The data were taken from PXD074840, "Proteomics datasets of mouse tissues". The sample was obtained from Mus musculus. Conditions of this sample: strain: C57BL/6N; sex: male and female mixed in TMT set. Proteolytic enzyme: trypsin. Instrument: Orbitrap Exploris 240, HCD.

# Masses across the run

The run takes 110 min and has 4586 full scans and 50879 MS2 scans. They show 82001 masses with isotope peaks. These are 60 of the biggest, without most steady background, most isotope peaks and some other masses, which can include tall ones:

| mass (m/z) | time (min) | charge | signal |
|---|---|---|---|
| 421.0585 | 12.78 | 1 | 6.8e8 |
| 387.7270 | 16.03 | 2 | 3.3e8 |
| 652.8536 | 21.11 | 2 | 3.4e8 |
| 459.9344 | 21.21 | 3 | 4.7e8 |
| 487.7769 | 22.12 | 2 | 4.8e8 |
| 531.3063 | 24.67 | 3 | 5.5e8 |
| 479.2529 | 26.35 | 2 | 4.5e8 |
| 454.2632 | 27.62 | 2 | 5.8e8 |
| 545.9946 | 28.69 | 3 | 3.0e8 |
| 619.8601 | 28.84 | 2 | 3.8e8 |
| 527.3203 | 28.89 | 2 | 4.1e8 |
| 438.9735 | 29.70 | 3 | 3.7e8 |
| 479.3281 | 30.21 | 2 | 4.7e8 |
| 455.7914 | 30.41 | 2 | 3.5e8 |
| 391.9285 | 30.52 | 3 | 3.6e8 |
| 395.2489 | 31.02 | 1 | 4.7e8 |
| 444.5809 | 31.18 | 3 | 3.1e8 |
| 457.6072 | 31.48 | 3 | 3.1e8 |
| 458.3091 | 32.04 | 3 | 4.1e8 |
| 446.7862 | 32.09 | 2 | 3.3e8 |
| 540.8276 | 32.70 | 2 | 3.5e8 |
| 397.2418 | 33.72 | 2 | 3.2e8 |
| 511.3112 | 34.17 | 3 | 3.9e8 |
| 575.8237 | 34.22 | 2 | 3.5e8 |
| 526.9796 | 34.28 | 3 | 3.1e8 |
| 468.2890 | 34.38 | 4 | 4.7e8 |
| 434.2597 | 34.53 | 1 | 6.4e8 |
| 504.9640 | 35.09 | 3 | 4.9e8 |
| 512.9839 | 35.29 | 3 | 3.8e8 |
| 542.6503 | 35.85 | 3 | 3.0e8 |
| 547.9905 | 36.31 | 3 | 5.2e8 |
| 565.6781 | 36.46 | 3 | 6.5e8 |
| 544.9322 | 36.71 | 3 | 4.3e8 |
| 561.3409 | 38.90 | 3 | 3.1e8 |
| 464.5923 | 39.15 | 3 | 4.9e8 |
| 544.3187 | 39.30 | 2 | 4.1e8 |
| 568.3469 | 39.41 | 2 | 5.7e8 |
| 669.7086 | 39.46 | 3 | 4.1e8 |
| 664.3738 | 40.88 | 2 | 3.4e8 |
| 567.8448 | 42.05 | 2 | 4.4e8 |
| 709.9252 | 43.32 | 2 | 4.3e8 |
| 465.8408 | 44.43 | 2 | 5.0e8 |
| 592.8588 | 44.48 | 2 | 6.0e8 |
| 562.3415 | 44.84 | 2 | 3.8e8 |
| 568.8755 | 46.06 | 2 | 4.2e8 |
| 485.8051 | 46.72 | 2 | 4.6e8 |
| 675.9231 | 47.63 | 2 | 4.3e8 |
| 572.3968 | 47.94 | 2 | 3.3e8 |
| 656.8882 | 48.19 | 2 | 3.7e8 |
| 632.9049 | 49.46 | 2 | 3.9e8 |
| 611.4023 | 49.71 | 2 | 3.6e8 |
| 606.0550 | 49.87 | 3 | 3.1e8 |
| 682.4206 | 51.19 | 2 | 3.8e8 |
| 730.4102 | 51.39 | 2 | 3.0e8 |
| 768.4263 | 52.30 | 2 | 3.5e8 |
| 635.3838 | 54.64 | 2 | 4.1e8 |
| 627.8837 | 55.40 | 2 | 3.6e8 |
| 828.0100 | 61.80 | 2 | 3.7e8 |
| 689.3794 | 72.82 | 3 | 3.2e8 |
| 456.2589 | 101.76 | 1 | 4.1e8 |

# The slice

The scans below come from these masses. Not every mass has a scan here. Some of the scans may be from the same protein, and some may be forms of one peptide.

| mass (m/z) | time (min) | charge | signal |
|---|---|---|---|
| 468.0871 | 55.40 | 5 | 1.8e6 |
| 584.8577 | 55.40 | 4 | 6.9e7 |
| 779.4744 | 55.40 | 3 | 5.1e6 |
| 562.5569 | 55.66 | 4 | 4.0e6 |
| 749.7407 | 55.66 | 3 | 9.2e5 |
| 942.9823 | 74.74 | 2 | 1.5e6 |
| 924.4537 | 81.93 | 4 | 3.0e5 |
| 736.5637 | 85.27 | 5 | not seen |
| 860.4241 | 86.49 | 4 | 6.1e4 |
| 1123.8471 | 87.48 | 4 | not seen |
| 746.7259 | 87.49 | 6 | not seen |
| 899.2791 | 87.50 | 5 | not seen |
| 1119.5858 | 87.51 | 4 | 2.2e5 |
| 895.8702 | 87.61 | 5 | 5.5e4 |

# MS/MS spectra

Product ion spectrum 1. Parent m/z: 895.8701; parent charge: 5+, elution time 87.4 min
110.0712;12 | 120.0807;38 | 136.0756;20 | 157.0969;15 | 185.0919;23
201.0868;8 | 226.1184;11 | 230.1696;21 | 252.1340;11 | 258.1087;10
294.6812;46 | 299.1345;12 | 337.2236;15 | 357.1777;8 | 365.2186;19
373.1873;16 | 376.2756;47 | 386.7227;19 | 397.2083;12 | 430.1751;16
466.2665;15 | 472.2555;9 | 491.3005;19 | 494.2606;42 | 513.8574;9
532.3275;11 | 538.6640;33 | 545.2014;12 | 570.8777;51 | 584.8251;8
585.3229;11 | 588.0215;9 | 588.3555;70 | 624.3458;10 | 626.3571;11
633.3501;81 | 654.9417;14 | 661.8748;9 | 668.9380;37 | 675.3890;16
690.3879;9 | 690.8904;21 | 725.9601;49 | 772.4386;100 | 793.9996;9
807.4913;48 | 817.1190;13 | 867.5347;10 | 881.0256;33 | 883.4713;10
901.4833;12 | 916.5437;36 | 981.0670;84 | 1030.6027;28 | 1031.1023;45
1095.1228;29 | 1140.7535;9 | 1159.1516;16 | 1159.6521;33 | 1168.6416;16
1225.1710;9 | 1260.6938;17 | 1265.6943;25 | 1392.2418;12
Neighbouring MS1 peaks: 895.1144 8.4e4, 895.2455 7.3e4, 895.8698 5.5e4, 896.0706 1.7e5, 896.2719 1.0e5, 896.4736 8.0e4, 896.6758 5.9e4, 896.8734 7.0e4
Rank 1: (+229.16)-LVLNK(+229.16)NPVNYFAEVEQMAFDPSNMPPGIEPSPDK(+229.16), high, 99%
Source protein: Catalase (Cat, P24270)
Assignments: 120.0807 = immonium F; 136.0756 = immonium Y; 157.0969 = PS-CO internal; 185.0919 = PS internal; 201.0868 = AE internal; 230.1696 = whole tag; 252.1340 = PPG internal; 258.1087 = EQ internal; 294.6812 = y3^2+; 299.1345 = PSN internal; 357.1777 = VEQ internal; 365.2186 = PPGI internal; 376.2756 = y1; 386.7227 = y5^2+; 397.2083 = PGIE internal; 430.1751 = PSNM internal; 491.3005 = y2; 494.2606 = PPGIE internal; 513.8574 = b5^2+; 570.8777 = b6^2+; 584.8251 = y9^2+; 585.3229 = y9^2+ isotope; 588.3555 = y3; 624.3458 = y10-H2O^2+; 633.3501 = y10^2+; 668.9380 = b8^2+; 675.3890 = y4; 725.9601 = b9^2+; 772.4386 = y5; 807.4913 = b10^2+; 881.0256 = b11^2+; 883.4713 = y6-H2O; 901.4833 = y6; 916.5437 = b12^2+; 981.0670 = b13^2+; 1030.6027 = b14^2+; 1031.1023 = b14^2+ isotope; 1095.1228 = b15^2+; 1140.7535 = b6; 1159.1516 = b16^2+; 1159.6521 = b16^2+ isotope; 1168.6416 = y9; 1265.6943 = y10

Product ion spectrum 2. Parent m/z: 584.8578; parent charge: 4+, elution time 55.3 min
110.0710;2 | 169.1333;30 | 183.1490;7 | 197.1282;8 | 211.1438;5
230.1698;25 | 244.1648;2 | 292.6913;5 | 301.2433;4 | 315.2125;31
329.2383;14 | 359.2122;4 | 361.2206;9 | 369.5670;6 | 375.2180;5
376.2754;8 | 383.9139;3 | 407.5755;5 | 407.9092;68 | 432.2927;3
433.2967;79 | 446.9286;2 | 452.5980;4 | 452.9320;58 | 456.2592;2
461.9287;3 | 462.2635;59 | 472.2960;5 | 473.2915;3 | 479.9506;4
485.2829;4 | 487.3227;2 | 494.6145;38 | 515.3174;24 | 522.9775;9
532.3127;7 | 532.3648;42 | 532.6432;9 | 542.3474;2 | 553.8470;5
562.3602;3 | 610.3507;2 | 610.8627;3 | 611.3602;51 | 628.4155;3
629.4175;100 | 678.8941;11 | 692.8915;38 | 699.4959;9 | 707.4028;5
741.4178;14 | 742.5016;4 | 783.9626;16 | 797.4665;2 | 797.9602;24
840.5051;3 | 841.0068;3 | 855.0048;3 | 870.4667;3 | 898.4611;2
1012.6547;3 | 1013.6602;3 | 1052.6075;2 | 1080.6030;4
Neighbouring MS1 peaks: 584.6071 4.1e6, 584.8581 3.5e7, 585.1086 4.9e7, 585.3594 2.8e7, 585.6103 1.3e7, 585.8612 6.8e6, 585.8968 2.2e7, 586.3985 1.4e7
Rank 1: (+229.16)-VWPHK(+229.16)DYPLIPVGK(+229.16), high, 99%
Source protein: Catalase (Cat, P24270)
Assignments: 110.0710 = immonium H; 169.1333 = PV-CO internal; 183.1490 = PL-CO internal; 197.1282 = PV internal; 211.1438 = PL internal; 230.1698 = whole tag; 301.2433 = a1; 315.2125 = y4^2+; 329.2383 = b1; 369.5670 = b5^3+; 375.2180 = b4^2+; 376.2754 = y1; 407.9092 = b6^3+; 433.2967 = y2; 462.2635 = b7^3+; 473.2915 = K(+229.16)D internal; 487.3227 = a2; 494.6145 = b8^3+; 515.3174 = b2; 532.3127 = b9^3+; 532.3648 = y3; 532.6432 = b9^3+ isotope; 553.8470 = b5^2+; 610.3507 = HK(+229.16)D internal; 611.3602 = b6^2+; 629.4175 = y4; 692.8915 = b7^2+; 707.4028 = PHK(+229.16)D internal; 741.4178 = b8^2+; 742.5016 = y5; 797.9602 = b9^2+; 870.4667 = PHK(+229.16)DY internal

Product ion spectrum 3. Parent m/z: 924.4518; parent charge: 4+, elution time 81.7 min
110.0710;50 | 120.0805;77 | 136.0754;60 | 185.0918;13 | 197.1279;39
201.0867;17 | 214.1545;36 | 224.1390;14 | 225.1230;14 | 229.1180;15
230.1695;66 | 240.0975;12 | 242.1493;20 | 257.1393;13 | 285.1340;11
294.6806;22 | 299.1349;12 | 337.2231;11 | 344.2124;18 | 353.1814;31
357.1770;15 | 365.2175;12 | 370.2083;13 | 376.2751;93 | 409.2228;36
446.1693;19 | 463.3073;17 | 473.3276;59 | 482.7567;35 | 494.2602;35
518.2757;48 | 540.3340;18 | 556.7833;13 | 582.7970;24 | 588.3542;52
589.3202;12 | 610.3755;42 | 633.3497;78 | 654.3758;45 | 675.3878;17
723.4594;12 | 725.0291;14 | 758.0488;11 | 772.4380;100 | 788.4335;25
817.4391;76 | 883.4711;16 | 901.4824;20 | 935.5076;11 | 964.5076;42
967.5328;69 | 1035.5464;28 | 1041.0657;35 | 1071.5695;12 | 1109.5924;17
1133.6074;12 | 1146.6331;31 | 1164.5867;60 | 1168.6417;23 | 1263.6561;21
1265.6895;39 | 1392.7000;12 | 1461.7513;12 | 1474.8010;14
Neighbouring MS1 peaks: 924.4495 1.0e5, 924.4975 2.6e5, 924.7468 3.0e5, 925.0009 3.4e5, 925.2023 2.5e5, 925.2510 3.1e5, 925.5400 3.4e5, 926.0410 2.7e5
Relative to scan 1, the neutral mass is about 780.54 Da lighter. Shared peaks include scan 1's y3, y3^2+, y4, y5, y6, y9, y10 and y10^2+.
Rank 1: (+229.16)-NPVNYFAEVEQM(+15.99)AFDPSNMPPGIEPSPDK(+229.16), low, 55% / (+229.16)-NPVNYFAEVEQMAFDPSNM(+15.99)PPGIEPSPDK(+229.16), low, 45%
Source protein: Catalase (Cat, P24270)
Assignments under the best match: 120.0805 = immonium F; 136.0754 = immonium Y; 185.0918 = PS internal; 197.1279 = PV internal; 201.0867 = AE internal; 229.1180 = EV internal; 230.1695 = whole tag; 294.6806 = y3^2+; 299.1349 = PSN internal; 344.2124 = b1; 357.1770 = VEQ internal; 365.2175 = PPGI internal; 376.2751 = y1; 494.2602 = PPGIE internal; 540.3340 = b3; 588.3542 = y3; 633.3497 = y10^2+; 654.3758 = b4; 675.3878 = y4; 772.4380 = y5; 817.4391 = b5; 883.4711 = y6-H2O; 901.4824 = y6; 964.5076 = b6; 1035.5464 = b7; 1164.5867 = b8; 1168.6417 = y9; 1263.6561 = b9; 1265.6895 = y10; 1392.7000 = b10

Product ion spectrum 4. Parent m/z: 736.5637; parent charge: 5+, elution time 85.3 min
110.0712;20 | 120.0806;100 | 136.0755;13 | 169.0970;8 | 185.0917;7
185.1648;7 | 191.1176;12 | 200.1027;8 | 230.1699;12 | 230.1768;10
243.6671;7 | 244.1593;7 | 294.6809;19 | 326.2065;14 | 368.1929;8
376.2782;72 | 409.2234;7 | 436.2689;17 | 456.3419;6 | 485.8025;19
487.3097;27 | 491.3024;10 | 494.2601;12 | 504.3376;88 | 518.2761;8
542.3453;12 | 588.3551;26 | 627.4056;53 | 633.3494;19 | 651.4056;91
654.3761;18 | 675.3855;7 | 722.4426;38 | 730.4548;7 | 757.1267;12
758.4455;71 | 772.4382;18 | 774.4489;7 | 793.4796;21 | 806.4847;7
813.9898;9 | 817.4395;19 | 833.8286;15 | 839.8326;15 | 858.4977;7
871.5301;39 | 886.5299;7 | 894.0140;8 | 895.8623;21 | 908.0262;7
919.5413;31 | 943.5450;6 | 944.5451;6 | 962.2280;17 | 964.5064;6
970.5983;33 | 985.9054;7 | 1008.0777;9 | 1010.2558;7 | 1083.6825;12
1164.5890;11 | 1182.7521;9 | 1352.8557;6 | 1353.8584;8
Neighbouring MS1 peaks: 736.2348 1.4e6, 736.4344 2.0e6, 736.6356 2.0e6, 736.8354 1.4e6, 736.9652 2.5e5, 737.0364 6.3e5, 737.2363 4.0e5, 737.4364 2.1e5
Compared with scan 1, the neutral mass is about 796.53 Da lighter. The peaks in common include scan 1's y1, y2, y3, y3^2+, y4, y5 and y10^2+.
Rank 1: (+229.16)-NPVNYFAEVEQMAFDPSNMPPGIEPSPDK(+229.16), fairly high, 90%
Source protein: Catalase (Cat, P24270)
Assignments: 120.0806 = immonium F; 136.0755 = immonium Y; 230.1699 = whole tag; 294.6809 = y3^2+; 376.2782 = y1; 491.3024 = y2; 494.2601 = PPGIE internal; 588.3551 = y3; 633.3494 = y10^2+; 654.3761 = b4; 675.3855 = y4; 772.4382 = y5; 817.4395 = b5; 964.5064 = b6; 1164.5890 = b8
Apparently also in the isolation window: (+229.16)-LLGNMIVIVLGHHLGK(+229.16)DFTPAAQAAFQK(+229.16)/5 at m/z 736.23, with 627.4056 = b4; 651.4056 = y3; 722.4426 = y4; 758.4455 = b5; 793.4796 = y5; 871.5301 = b6; 970.5983 = b7; 1083.6825 = b8; 1182.7521 = b9; 1352.8557 = b11

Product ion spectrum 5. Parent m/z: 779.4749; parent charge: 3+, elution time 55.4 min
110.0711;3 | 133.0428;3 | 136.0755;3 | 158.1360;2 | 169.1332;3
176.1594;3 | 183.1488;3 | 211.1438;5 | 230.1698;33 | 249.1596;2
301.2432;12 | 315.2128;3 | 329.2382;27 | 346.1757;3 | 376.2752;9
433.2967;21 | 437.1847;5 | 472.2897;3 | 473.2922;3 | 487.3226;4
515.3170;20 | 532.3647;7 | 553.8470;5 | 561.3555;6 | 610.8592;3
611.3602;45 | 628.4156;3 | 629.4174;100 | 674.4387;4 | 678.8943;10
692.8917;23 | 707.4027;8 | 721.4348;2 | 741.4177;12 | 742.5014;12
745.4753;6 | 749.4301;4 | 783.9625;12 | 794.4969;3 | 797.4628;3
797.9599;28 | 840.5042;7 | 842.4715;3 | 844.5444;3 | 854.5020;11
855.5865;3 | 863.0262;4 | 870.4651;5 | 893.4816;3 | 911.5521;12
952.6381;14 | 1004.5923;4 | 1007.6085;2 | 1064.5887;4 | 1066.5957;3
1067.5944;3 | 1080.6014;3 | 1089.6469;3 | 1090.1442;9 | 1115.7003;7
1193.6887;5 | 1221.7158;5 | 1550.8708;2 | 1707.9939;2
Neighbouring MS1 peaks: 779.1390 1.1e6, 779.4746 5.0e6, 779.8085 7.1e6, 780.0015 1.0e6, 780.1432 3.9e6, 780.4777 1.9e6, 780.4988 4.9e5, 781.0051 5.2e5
The same neutral mass as scan 2, at another charge and at about the same time. The peaks in common include scan 2's b8^2+, b9^2+, y1, y2, y3, y4, y4^2+ and y5.
Rank 1: (+229.16)-VWPHK(+229.16)DYPLIPVGK(+229.16), high, 99%
Source protein: Catalase (Cat, P24270)
Assignments: 110.0711 = immonium H; 136.0755 = immonium Y; 183.1488 = PL-CO internal; 211.1438 = PL internal; 230.1698 = whole tag; 301.2432 = a1; 315.2128 = y4^2+; 329.2382 = b1; 376.2752 = y1; 433.2967 = y2; 473.2922 = K(+229.16)D internal; 487.3226 = a2; 515.3170 = b2; 532.3647 = y3; 553.8470 = b5^2+; 611.3602 = b6^2+; 629.4174 = y4; 692.8917 = b7^2+; 707.4027 = PHK(+229.16)D internal; 721.4348 = a4; 741.4177 = b8^2+; 742.5014 = y5; 749.4301 = b4; 794.4969 = y10^2+; 797.9599 = b9^2+; 854.5020 = b10^2+; 855.5865 = y6; 863.0262 = y11^2+; 870.4651 = PHK(+229.16)DY internal; 911.5521 = y12^2+; 952.6381 = y7; 1004.5923 = y13^2+; 1115.7003 = y8; 1221.7158 = b6; 1707.9939 = b10

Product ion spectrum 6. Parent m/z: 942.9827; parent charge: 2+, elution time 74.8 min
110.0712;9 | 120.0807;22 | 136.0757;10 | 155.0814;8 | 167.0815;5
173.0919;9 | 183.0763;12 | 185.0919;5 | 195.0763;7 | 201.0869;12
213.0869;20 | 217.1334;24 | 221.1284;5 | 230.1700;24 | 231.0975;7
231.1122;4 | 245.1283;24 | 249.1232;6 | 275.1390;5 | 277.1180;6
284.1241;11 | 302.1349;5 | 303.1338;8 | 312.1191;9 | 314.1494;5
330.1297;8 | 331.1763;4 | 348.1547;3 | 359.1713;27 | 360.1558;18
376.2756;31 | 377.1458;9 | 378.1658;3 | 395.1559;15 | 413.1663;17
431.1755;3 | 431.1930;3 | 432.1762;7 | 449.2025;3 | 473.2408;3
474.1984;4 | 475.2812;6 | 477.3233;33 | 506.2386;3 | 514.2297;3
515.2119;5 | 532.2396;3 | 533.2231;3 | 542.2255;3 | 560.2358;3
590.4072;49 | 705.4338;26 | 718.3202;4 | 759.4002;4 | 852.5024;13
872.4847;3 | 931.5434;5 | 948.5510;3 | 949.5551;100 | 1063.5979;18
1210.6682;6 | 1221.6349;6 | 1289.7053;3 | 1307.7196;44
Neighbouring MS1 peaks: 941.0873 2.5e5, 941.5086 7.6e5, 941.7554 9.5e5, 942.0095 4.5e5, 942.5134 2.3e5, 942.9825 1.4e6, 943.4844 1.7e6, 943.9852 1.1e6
Rank 1: EAETFPFNPFDLTK(+229.16), high, 99%
Source protein: Catalase (Cat, P24270)
Assignments: 120.0807 = immonium F; 173.0919 = a2; 183.0763 = b2-H2O; 201.0869 = b2; 213.0869 = ET-H2O internal; 217.1334 = FP-CO internal; 221.1284 = TF-CO internal; 230.1700 = whole tag; 231.0975 = ET internal; 231.1122 = TF-H2O internal; 245.1283 = FP internal; 249.1232 = TF internal; 302.1349 = a3; 312.1191 = b3-H2O; 330.1297 = b3; 359.1713 = PFN internal; 360.1558 = PFD internal; 376.2756 = y1; 378.1658 = ETF internal; 413.1663 = b4-H2O; 431.1755 = b4; 449.2025 = AETF internal; 473.2408 = PFDL internal; 474.1984 = NPFD internal; 477.3233 = y2; 506.2386 = FPFN internal; 560.2358 = b5-H2O; 590.4072 = y3; 705.4338 = y4; 718.3202 = PFNPFD internal; 852.5024 = y5; 931.5434 = y6-H2O; 949.5551 = y6; 1063.5979 = y7; 1210.6682 = y8; 1289.7053 = y9-H2O; 1307.7196 = y9

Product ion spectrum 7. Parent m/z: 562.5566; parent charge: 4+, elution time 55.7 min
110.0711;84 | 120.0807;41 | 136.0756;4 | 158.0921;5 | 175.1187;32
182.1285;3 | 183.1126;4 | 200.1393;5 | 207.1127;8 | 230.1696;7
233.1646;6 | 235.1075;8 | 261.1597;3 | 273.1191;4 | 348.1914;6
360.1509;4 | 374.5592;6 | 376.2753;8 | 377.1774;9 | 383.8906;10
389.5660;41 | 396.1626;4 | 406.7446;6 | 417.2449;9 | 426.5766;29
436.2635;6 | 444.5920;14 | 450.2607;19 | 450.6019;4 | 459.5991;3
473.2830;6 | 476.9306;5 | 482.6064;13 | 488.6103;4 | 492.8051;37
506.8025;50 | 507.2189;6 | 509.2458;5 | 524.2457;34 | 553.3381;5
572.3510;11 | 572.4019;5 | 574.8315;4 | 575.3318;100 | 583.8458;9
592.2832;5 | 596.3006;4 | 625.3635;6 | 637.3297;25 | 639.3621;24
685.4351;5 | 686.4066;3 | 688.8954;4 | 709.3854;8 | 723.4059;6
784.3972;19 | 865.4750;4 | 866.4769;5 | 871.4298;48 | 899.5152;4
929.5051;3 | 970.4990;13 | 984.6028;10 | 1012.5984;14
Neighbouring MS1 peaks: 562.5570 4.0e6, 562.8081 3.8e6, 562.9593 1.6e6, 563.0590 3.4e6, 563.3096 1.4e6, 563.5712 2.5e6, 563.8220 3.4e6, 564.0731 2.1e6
Rank 1: (+229.16)-SLRPESLHQVSFLFSDR, high, 99%
Source protein: Catalase (Cat, P24270)
Assignments: 110.0711 = immonium H; 120.0807 = immonium F; 158.0921 = y1-NH3; 175.1187 = y1; 207.1127 = SF-CO internal; 230.1696 = whole tag; 233.1646 = FL-CO internal; 235.1075 = SF internal; 261.1597 = FL internal; 273.1191 = y2-NH3; 348.1914 = SFL internal; 360.1509 = y3-NH3; 377.1774 = y3; 383.8906 = b8^3+; 406.7446 = b5^2+; 426.5766 = b9^3+; 450.2607 = b6^2+; 459.5991 = b10^3+; 488.6103 = b11^3+; 506.8025 = b7^2+; 507.2189 = y4-NH3; 524.2457 = y4; 575.3318 = b8^2+; 637.3297 = y5; 639.3621 = b9^2+; 688.8954 = b10^2+; 723.4059 = b11-H2O^2+; 784.3972 = y6; 871.4298 = y7; 899.5152 = b6; 970.4990 = y8; 984.6028 = a7; 1012.5984 = b7

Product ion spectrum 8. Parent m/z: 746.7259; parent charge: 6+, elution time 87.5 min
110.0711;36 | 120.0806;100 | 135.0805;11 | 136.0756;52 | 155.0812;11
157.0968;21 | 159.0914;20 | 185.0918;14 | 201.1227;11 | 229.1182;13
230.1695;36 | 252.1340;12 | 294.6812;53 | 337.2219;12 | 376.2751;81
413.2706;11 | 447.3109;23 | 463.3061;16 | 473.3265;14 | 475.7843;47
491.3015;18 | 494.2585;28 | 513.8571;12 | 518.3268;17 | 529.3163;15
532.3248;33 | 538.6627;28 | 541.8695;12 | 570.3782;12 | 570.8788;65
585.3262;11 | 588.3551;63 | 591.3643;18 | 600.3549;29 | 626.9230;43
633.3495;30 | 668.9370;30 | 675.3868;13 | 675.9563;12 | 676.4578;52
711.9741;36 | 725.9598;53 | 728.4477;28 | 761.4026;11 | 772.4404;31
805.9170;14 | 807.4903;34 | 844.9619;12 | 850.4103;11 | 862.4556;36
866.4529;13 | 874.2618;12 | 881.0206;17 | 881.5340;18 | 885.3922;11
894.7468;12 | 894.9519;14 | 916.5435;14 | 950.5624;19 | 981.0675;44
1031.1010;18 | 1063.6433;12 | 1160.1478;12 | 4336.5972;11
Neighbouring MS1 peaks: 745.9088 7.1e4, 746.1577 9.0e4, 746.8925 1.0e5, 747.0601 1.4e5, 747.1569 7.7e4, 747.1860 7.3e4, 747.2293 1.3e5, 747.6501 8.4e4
The same neutral mass as scan 1, in a different charge state and at about the same time. Recurring here: that scan's b13^2+, y1, y2, y3, y3^2+, y4, y5 and y10^2+.
Rank 1: (+229.16)-LVLNK(+229.16)NPVNYFAEVEQMAFDPSNMPPGIEPSPDK(+229.16), fairly high, 90%
Source protein: Catalase (Cat, P24270)
Assignments: 120.0806 = immonium F; 136.0756 = immonium Y; 155.0812 = PG internal; 157.0968 = PS-CO internal; 185.0918 = PS internal; 201.1227 = EV-CO internal; 229.1182 = EV internal; 230.1695 = whole tag; 252.1340 = PPG internal; 294.6812 = y3^2+; 376.2751 = y1; 491.3015 = y2; 494.2585 = PPGIE internal; 513.8571 = b5^2+; 570.8788 = b6^2+; 588.3551 = y3; 633.3495 = y10^2+; 668.9370 = b8^2+; 675.3868 = y4; 725.9598 = b9^2+; 772.4404 = y5; 807.4903 = b10^2+; 881.0206 = b11^2+; 916.5435 = b12^2+; 981.0675 = b13^2+

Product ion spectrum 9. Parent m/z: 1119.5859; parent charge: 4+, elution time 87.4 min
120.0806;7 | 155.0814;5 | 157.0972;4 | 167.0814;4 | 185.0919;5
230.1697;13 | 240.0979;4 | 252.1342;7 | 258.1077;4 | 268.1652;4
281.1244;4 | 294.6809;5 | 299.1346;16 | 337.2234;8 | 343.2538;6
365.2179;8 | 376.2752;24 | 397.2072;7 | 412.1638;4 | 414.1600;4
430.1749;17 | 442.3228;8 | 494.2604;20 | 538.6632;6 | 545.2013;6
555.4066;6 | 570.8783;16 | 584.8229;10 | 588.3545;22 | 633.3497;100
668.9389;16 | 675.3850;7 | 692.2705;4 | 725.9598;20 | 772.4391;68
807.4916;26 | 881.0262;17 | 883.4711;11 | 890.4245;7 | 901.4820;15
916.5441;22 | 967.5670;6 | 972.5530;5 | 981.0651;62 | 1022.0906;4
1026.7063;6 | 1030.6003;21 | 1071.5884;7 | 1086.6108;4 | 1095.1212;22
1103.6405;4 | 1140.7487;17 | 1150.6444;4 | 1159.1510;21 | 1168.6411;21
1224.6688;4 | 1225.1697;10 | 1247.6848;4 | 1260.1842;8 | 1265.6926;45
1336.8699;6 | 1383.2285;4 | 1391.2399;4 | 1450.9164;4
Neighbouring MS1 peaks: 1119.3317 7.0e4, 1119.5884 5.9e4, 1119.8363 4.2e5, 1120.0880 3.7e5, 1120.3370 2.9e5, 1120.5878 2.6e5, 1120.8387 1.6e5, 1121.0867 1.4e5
Same neutral mass as scan 1, at another charge and at about the same time. Shared peaks include that scan's y3^2+, y4, y5, y6, y9, y9^2+, y10 and y10^2+.
Rank 1: (+229.16)-LVLNK(+229.16)NPVNYFAEVEQMAFDPSNMPPGIEPSPDK(+229.16), high, 99%
Source protein: Catalase (Cat, P24270)
Assignments: 120.0806 = immonium F; 155.0814 = PG internal; 157.0972 = PS-CO internal; 167.0814 = PS-H2O internal; 185.0919 = PS internal; 230.1697 = whole tag; 240.0979 = EQ-H2O internal; 252.1342 = PPG internal; 258.1077 = EQ internal; 268.1652 = PGI internal; 281.1244 = PSN-H2O internal; 294.6809 = y3^2+; 299.1346 = PSN internal; 343.2538 = b1; 365.2179 = PPGI internal; 376.2752 = y1; 397.2072 = PGIE internal; 414.1600 = DPSN internal; 430.1749 = PSNM internal; 442.3228 = b2; 494.2604 = PPGIE internal; 555.4066 = b3; 570.8783 = b6^2+; 584.8229 = y9^2+; 588.3545 = y3; 633.3497 = y10^2+; 668.9389 = b8^2+; 675.3850 = y4; 725.9598 = b9^2+; 772.4391 = y5; 807.4916 = b10^2+; 881.0262 = b11^2+; 883.4711 = y6-H2O; 901.4820 = y6; 916.5441 = b12^2+; 972.5530 = b13-NH3^2+; 981.0651 = b13^2+; 1022.0906 = b14-NH3^2+; 1026.7063 = b5; 1030.6003 = b14^2+; 1071.5884 = y8; 1086.6108 = b15-NH3^2+; 1095.1212 = b15^2+; 1140.7487 = b6; 1159.1510 = b16^2+; 1168.6411 = y9; 1224.6688 = b17^2+; 1225.1697 = b17^2+ isotope; 1247.6848 = y10-H2O; 1260.1842 = b18^2+; 1265.6926 = y10; 1336.8699 = b8; 1391.2399 = b20^2+; 1450.9164 = b9

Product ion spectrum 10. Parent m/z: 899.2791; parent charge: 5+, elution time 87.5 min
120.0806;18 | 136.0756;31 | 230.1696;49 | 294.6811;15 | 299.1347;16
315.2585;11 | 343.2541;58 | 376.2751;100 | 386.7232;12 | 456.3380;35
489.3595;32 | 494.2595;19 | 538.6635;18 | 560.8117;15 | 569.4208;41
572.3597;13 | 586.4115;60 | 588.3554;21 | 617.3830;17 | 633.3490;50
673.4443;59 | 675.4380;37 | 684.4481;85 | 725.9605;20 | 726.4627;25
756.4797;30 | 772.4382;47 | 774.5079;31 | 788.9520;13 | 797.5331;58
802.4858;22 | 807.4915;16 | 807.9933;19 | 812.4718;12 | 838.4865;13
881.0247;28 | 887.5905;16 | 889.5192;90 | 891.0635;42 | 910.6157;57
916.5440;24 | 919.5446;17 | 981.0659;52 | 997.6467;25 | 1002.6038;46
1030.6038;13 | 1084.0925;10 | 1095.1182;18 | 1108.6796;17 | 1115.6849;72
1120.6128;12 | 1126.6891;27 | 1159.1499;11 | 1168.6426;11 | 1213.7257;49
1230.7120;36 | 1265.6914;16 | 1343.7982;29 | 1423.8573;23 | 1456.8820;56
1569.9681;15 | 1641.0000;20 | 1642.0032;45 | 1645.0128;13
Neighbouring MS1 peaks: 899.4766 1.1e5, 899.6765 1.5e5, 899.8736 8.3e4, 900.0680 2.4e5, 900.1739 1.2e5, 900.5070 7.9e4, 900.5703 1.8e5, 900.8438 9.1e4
Rank 1: (+229.16)-LVLNK(+229.16)NPVNYFAEVEQMAFDPSNM(+15.99)PPGIEPSPDK(+229.16) with an M+1 precursor, low, 45% / (+229.16)-LVLNK(+229.16)NPVNYFAEVEQM(+15.99)AFDPSNMPPGIEPSPDK(+229.16) with an M+1 precursor, low, 40% / something else, very low, 15%
Source protein: Catalase (Cat, P24270)
Assignments under the best match: 120.0806 = immonium F; 136.0756 = immonium Y; 230.1696 = whole tag; 294.6811 = y3^2+; 299.1347 = PSN internal; 315.2585 = a1; 343.2541 = b1; 376.2751 = y1; 386.7232 = y5^2+; 494.2595 = PPGIE internal; 588.3554 = y3; 633.3490 = y10^2+; 725.9605 = b9^2+; 726.4627 = b9^2+ isotope; 772.4382 = y5; 807.4915 = b10^2+; 807.9933 = b10^2+ isotope; 881.0247 = b11^2+; 916.5440 = b12^2+; 981.0659 = b13^2+; 1030.6038 = b14^2+; 1095.1182 = b15^2+; 1159.1499 = b16^2+; 1168.6426 = y9; 1265.6914 = y10

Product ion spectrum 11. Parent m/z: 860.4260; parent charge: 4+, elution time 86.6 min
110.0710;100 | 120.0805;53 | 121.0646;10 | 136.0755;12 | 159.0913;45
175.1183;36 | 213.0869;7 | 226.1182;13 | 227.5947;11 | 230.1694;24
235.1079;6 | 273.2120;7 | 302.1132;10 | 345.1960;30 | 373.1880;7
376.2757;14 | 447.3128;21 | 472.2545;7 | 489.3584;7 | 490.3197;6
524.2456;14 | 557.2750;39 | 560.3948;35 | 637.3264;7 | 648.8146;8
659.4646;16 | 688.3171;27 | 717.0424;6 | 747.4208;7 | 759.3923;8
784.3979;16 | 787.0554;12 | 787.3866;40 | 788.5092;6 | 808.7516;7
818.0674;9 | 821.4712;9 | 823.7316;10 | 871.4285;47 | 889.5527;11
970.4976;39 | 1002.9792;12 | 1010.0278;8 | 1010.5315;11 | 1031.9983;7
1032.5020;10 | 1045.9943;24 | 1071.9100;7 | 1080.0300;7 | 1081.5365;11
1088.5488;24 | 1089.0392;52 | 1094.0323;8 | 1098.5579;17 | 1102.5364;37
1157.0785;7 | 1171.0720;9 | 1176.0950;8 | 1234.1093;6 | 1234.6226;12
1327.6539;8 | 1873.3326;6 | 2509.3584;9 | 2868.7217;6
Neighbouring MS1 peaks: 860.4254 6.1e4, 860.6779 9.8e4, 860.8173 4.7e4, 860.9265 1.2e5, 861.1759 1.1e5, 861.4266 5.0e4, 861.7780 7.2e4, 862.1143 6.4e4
Compared with scan 7, the neutral mass is about 1191.48 Da heavier. Recurring here: that scan's y1, y4, y5, y6, y7 and y8. Moved by the same mass, divided by the ion's charge: scan 7's b6^2+ to 1045.9943 (b15^2+ here), b7^2+ to 1102.5364 (b16^2+ here), b8^2+ to 1171.0720 (b17^2+ here), b9^3+ to 823.7316 (b18^3+ here).
Rank 1: (+229.16)-DPDMVWDFWSLRPESLHQVSFLFSDR, high, 99%
Source protein: Catalase (Cat, P24270)
Assignments: 110.0710 = immonium H; 120.0805 = immonium F; 159.0913 = immonium W; 175.1183 = y1; 213.0869 = PD internal; 230.1694 = whole tag; 235.1079 = SF internal; 302.1132 = WD internal; 345.1960 = b1; 524.2456 = y4; 557.2750 = b3; 637.3264 = y5; 688.3171 = b4; 759.3923 = a5; 784.3979 = y6; 787.3866 = b5; 823.7316 = b18^3+; 871.4285 = y7; 970.4976 = y8; 1045.9943 = b15^2+; 1081.5365 = y9-NH3; 1094.0323 = b16-NH3^2+; 1098.5579 = y9; 1102.5364 = b16^2+; 1171.0720 = b17^2+; 1176.0950 = y19^2+

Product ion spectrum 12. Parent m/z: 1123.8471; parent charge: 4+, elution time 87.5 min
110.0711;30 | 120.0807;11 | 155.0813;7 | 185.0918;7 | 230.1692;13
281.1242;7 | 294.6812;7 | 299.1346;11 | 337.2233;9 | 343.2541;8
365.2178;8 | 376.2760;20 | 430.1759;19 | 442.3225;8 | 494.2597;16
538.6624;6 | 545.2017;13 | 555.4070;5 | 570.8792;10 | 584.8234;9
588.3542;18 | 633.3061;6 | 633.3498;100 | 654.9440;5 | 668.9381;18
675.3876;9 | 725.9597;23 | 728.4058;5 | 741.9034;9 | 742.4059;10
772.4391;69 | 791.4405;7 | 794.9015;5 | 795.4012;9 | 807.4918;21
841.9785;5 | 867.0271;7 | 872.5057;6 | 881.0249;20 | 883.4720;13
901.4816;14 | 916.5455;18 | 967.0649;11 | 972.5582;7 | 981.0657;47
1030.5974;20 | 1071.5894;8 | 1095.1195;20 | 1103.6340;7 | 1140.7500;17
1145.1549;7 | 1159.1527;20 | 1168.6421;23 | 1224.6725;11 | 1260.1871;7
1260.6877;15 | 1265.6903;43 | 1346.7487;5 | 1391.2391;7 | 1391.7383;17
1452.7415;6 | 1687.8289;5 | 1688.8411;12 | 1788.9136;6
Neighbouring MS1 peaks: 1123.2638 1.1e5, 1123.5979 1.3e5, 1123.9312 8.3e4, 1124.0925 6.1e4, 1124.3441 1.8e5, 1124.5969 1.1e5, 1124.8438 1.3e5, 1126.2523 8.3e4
Rank 1: (+229.16)-LVLNK(+229.16)NPVNYFAEVEQMAFDPSNM(+15.99)PPGIEPSPDK(+229.16) with an M+1 precursor, medium, 80% / something else, very low, 20%
Source protein: Catalase (Cat, P24270), if the peptide is right
Assignments: 120.0807 = immonium F; 155.0813 = PG internal; 185.0918 = PS internal; 230.1692 = whole tag; 281.1242 = PSN-H2O internal; 294.6812 = y3^2+; 299.1346 = PSN internal; 343.2541 = b1; 365.2178 = PPGI internal; 376.2760 = y1; 442.3225 = b2; 494.2597 = PPGIE internal; 555.4070 = b3; 570.8792 = b6^2+; 584.8234 = y9^2+; 588.3542 = y3; 633.3498 = y10^2+; 668.9381 = b8^2+; 675.3876 = y4; 725.9597 = b9^2+; 772.4391 = y5; 807.4918 = b10^2+; 872.5057 = b11-NH3^2+; 881.0249 = b11^2+; 883.4720 = y6-H2O; 901.4816 = y6; 916.5455 = b12^2+; 972.5582 = b13-NH3^2+; 981.0657 = b13^2+; 1030.5974 = b14^2+; 1071.5894 = y8; 1095.1195 = b15^2+; 1140.7500 = b6; 1159.1527 = b16^2+; 1168.6421 = y9; 1224.6725 = b17^2+; 1260.1871 = b18^2+; 1260.6877 = b18^2+ isotope; 1265.6903 = y10; 1391.2391 = b20^2+; 1391.7383 = b20^2+ isotope

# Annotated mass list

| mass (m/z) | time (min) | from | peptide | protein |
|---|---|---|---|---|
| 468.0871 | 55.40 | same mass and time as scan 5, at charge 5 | (+229.16)-VWPHK(+229.16)DYPLIPVGK(+229.16) | Cat |
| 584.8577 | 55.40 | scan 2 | (+229.16)-VWPHK(+229.16)DYPLIPVGK(+229.16) | Cat |
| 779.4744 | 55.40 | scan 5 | (+229.16)-VWPHK(+229.16)DYPLIPVGK(+229.16) | Cat |
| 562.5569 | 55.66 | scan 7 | (+229.16)-SLRPESLHQVSFLFSDR | Cat |
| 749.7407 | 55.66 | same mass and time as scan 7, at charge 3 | (+229.16)-SLRPESLHQVSFLFSDR | Cat |
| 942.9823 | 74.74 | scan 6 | EAETFPFNPFDLTK(+229.16) | Cat |
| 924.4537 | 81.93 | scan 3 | (+229.16)-NPVNYFAEVEQM(+15.99)AFDPSNMPPGIEPSPDK(+229.16) (site uncertain) | Cat |
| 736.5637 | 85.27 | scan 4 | (+229.16)-NPVNYFAEVEQMAFDPSNMPPGIEPSPDK(+229.16) | Cat |
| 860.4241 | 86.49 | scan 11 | (+229.16)-DPDMVWDFWSLRPESLHQVSFLFSDR | Cat |
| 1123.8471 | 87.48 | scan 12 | (+229.16)-LVLNK(+229.16)NPVNYFAEVEQMAFDPSNM(+15.99)PPGIEPSPDK(+229.16) with an M+1 precursor (uncertain) | Cat, if the peptide is right |
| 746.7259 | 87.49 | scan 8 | (+229.16)-LVLNK(+229.16)NPVNYFAEVEQMAFDPSNMPPGIEPSPDK(+229.16) | Cat |
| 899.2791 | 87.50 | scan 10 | (+229.16)-LVLNK(+229.16)NPVNYFAEVEQMAFDPSNM(+15.99)PPGIEPSPDK(+229.16) with an M+1 precursor (site uncertain) | Cat |
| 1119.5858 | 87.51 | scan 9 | (+229.16)-LVLNK(+229.16)NPVNYFAEVEQMAFDPSNMPPGIEPSPDK(+229.16) | Cat |
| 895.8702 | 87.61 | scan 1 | (+229.16)-LVLNK(+229.16)NPVNYFAEVEQMAFDPSNMPPGIEPSPDK(+229.16) | Cat |

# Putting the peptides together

- Scans 1, 2, 3, 4, 5, 6, 7, 8, 9, 10 and 11: 6 peptides of Catalase (Cat, P24270). These scans cover residues 178-203 and 288-349 of its 527 residues. Scan 12 may belong here too.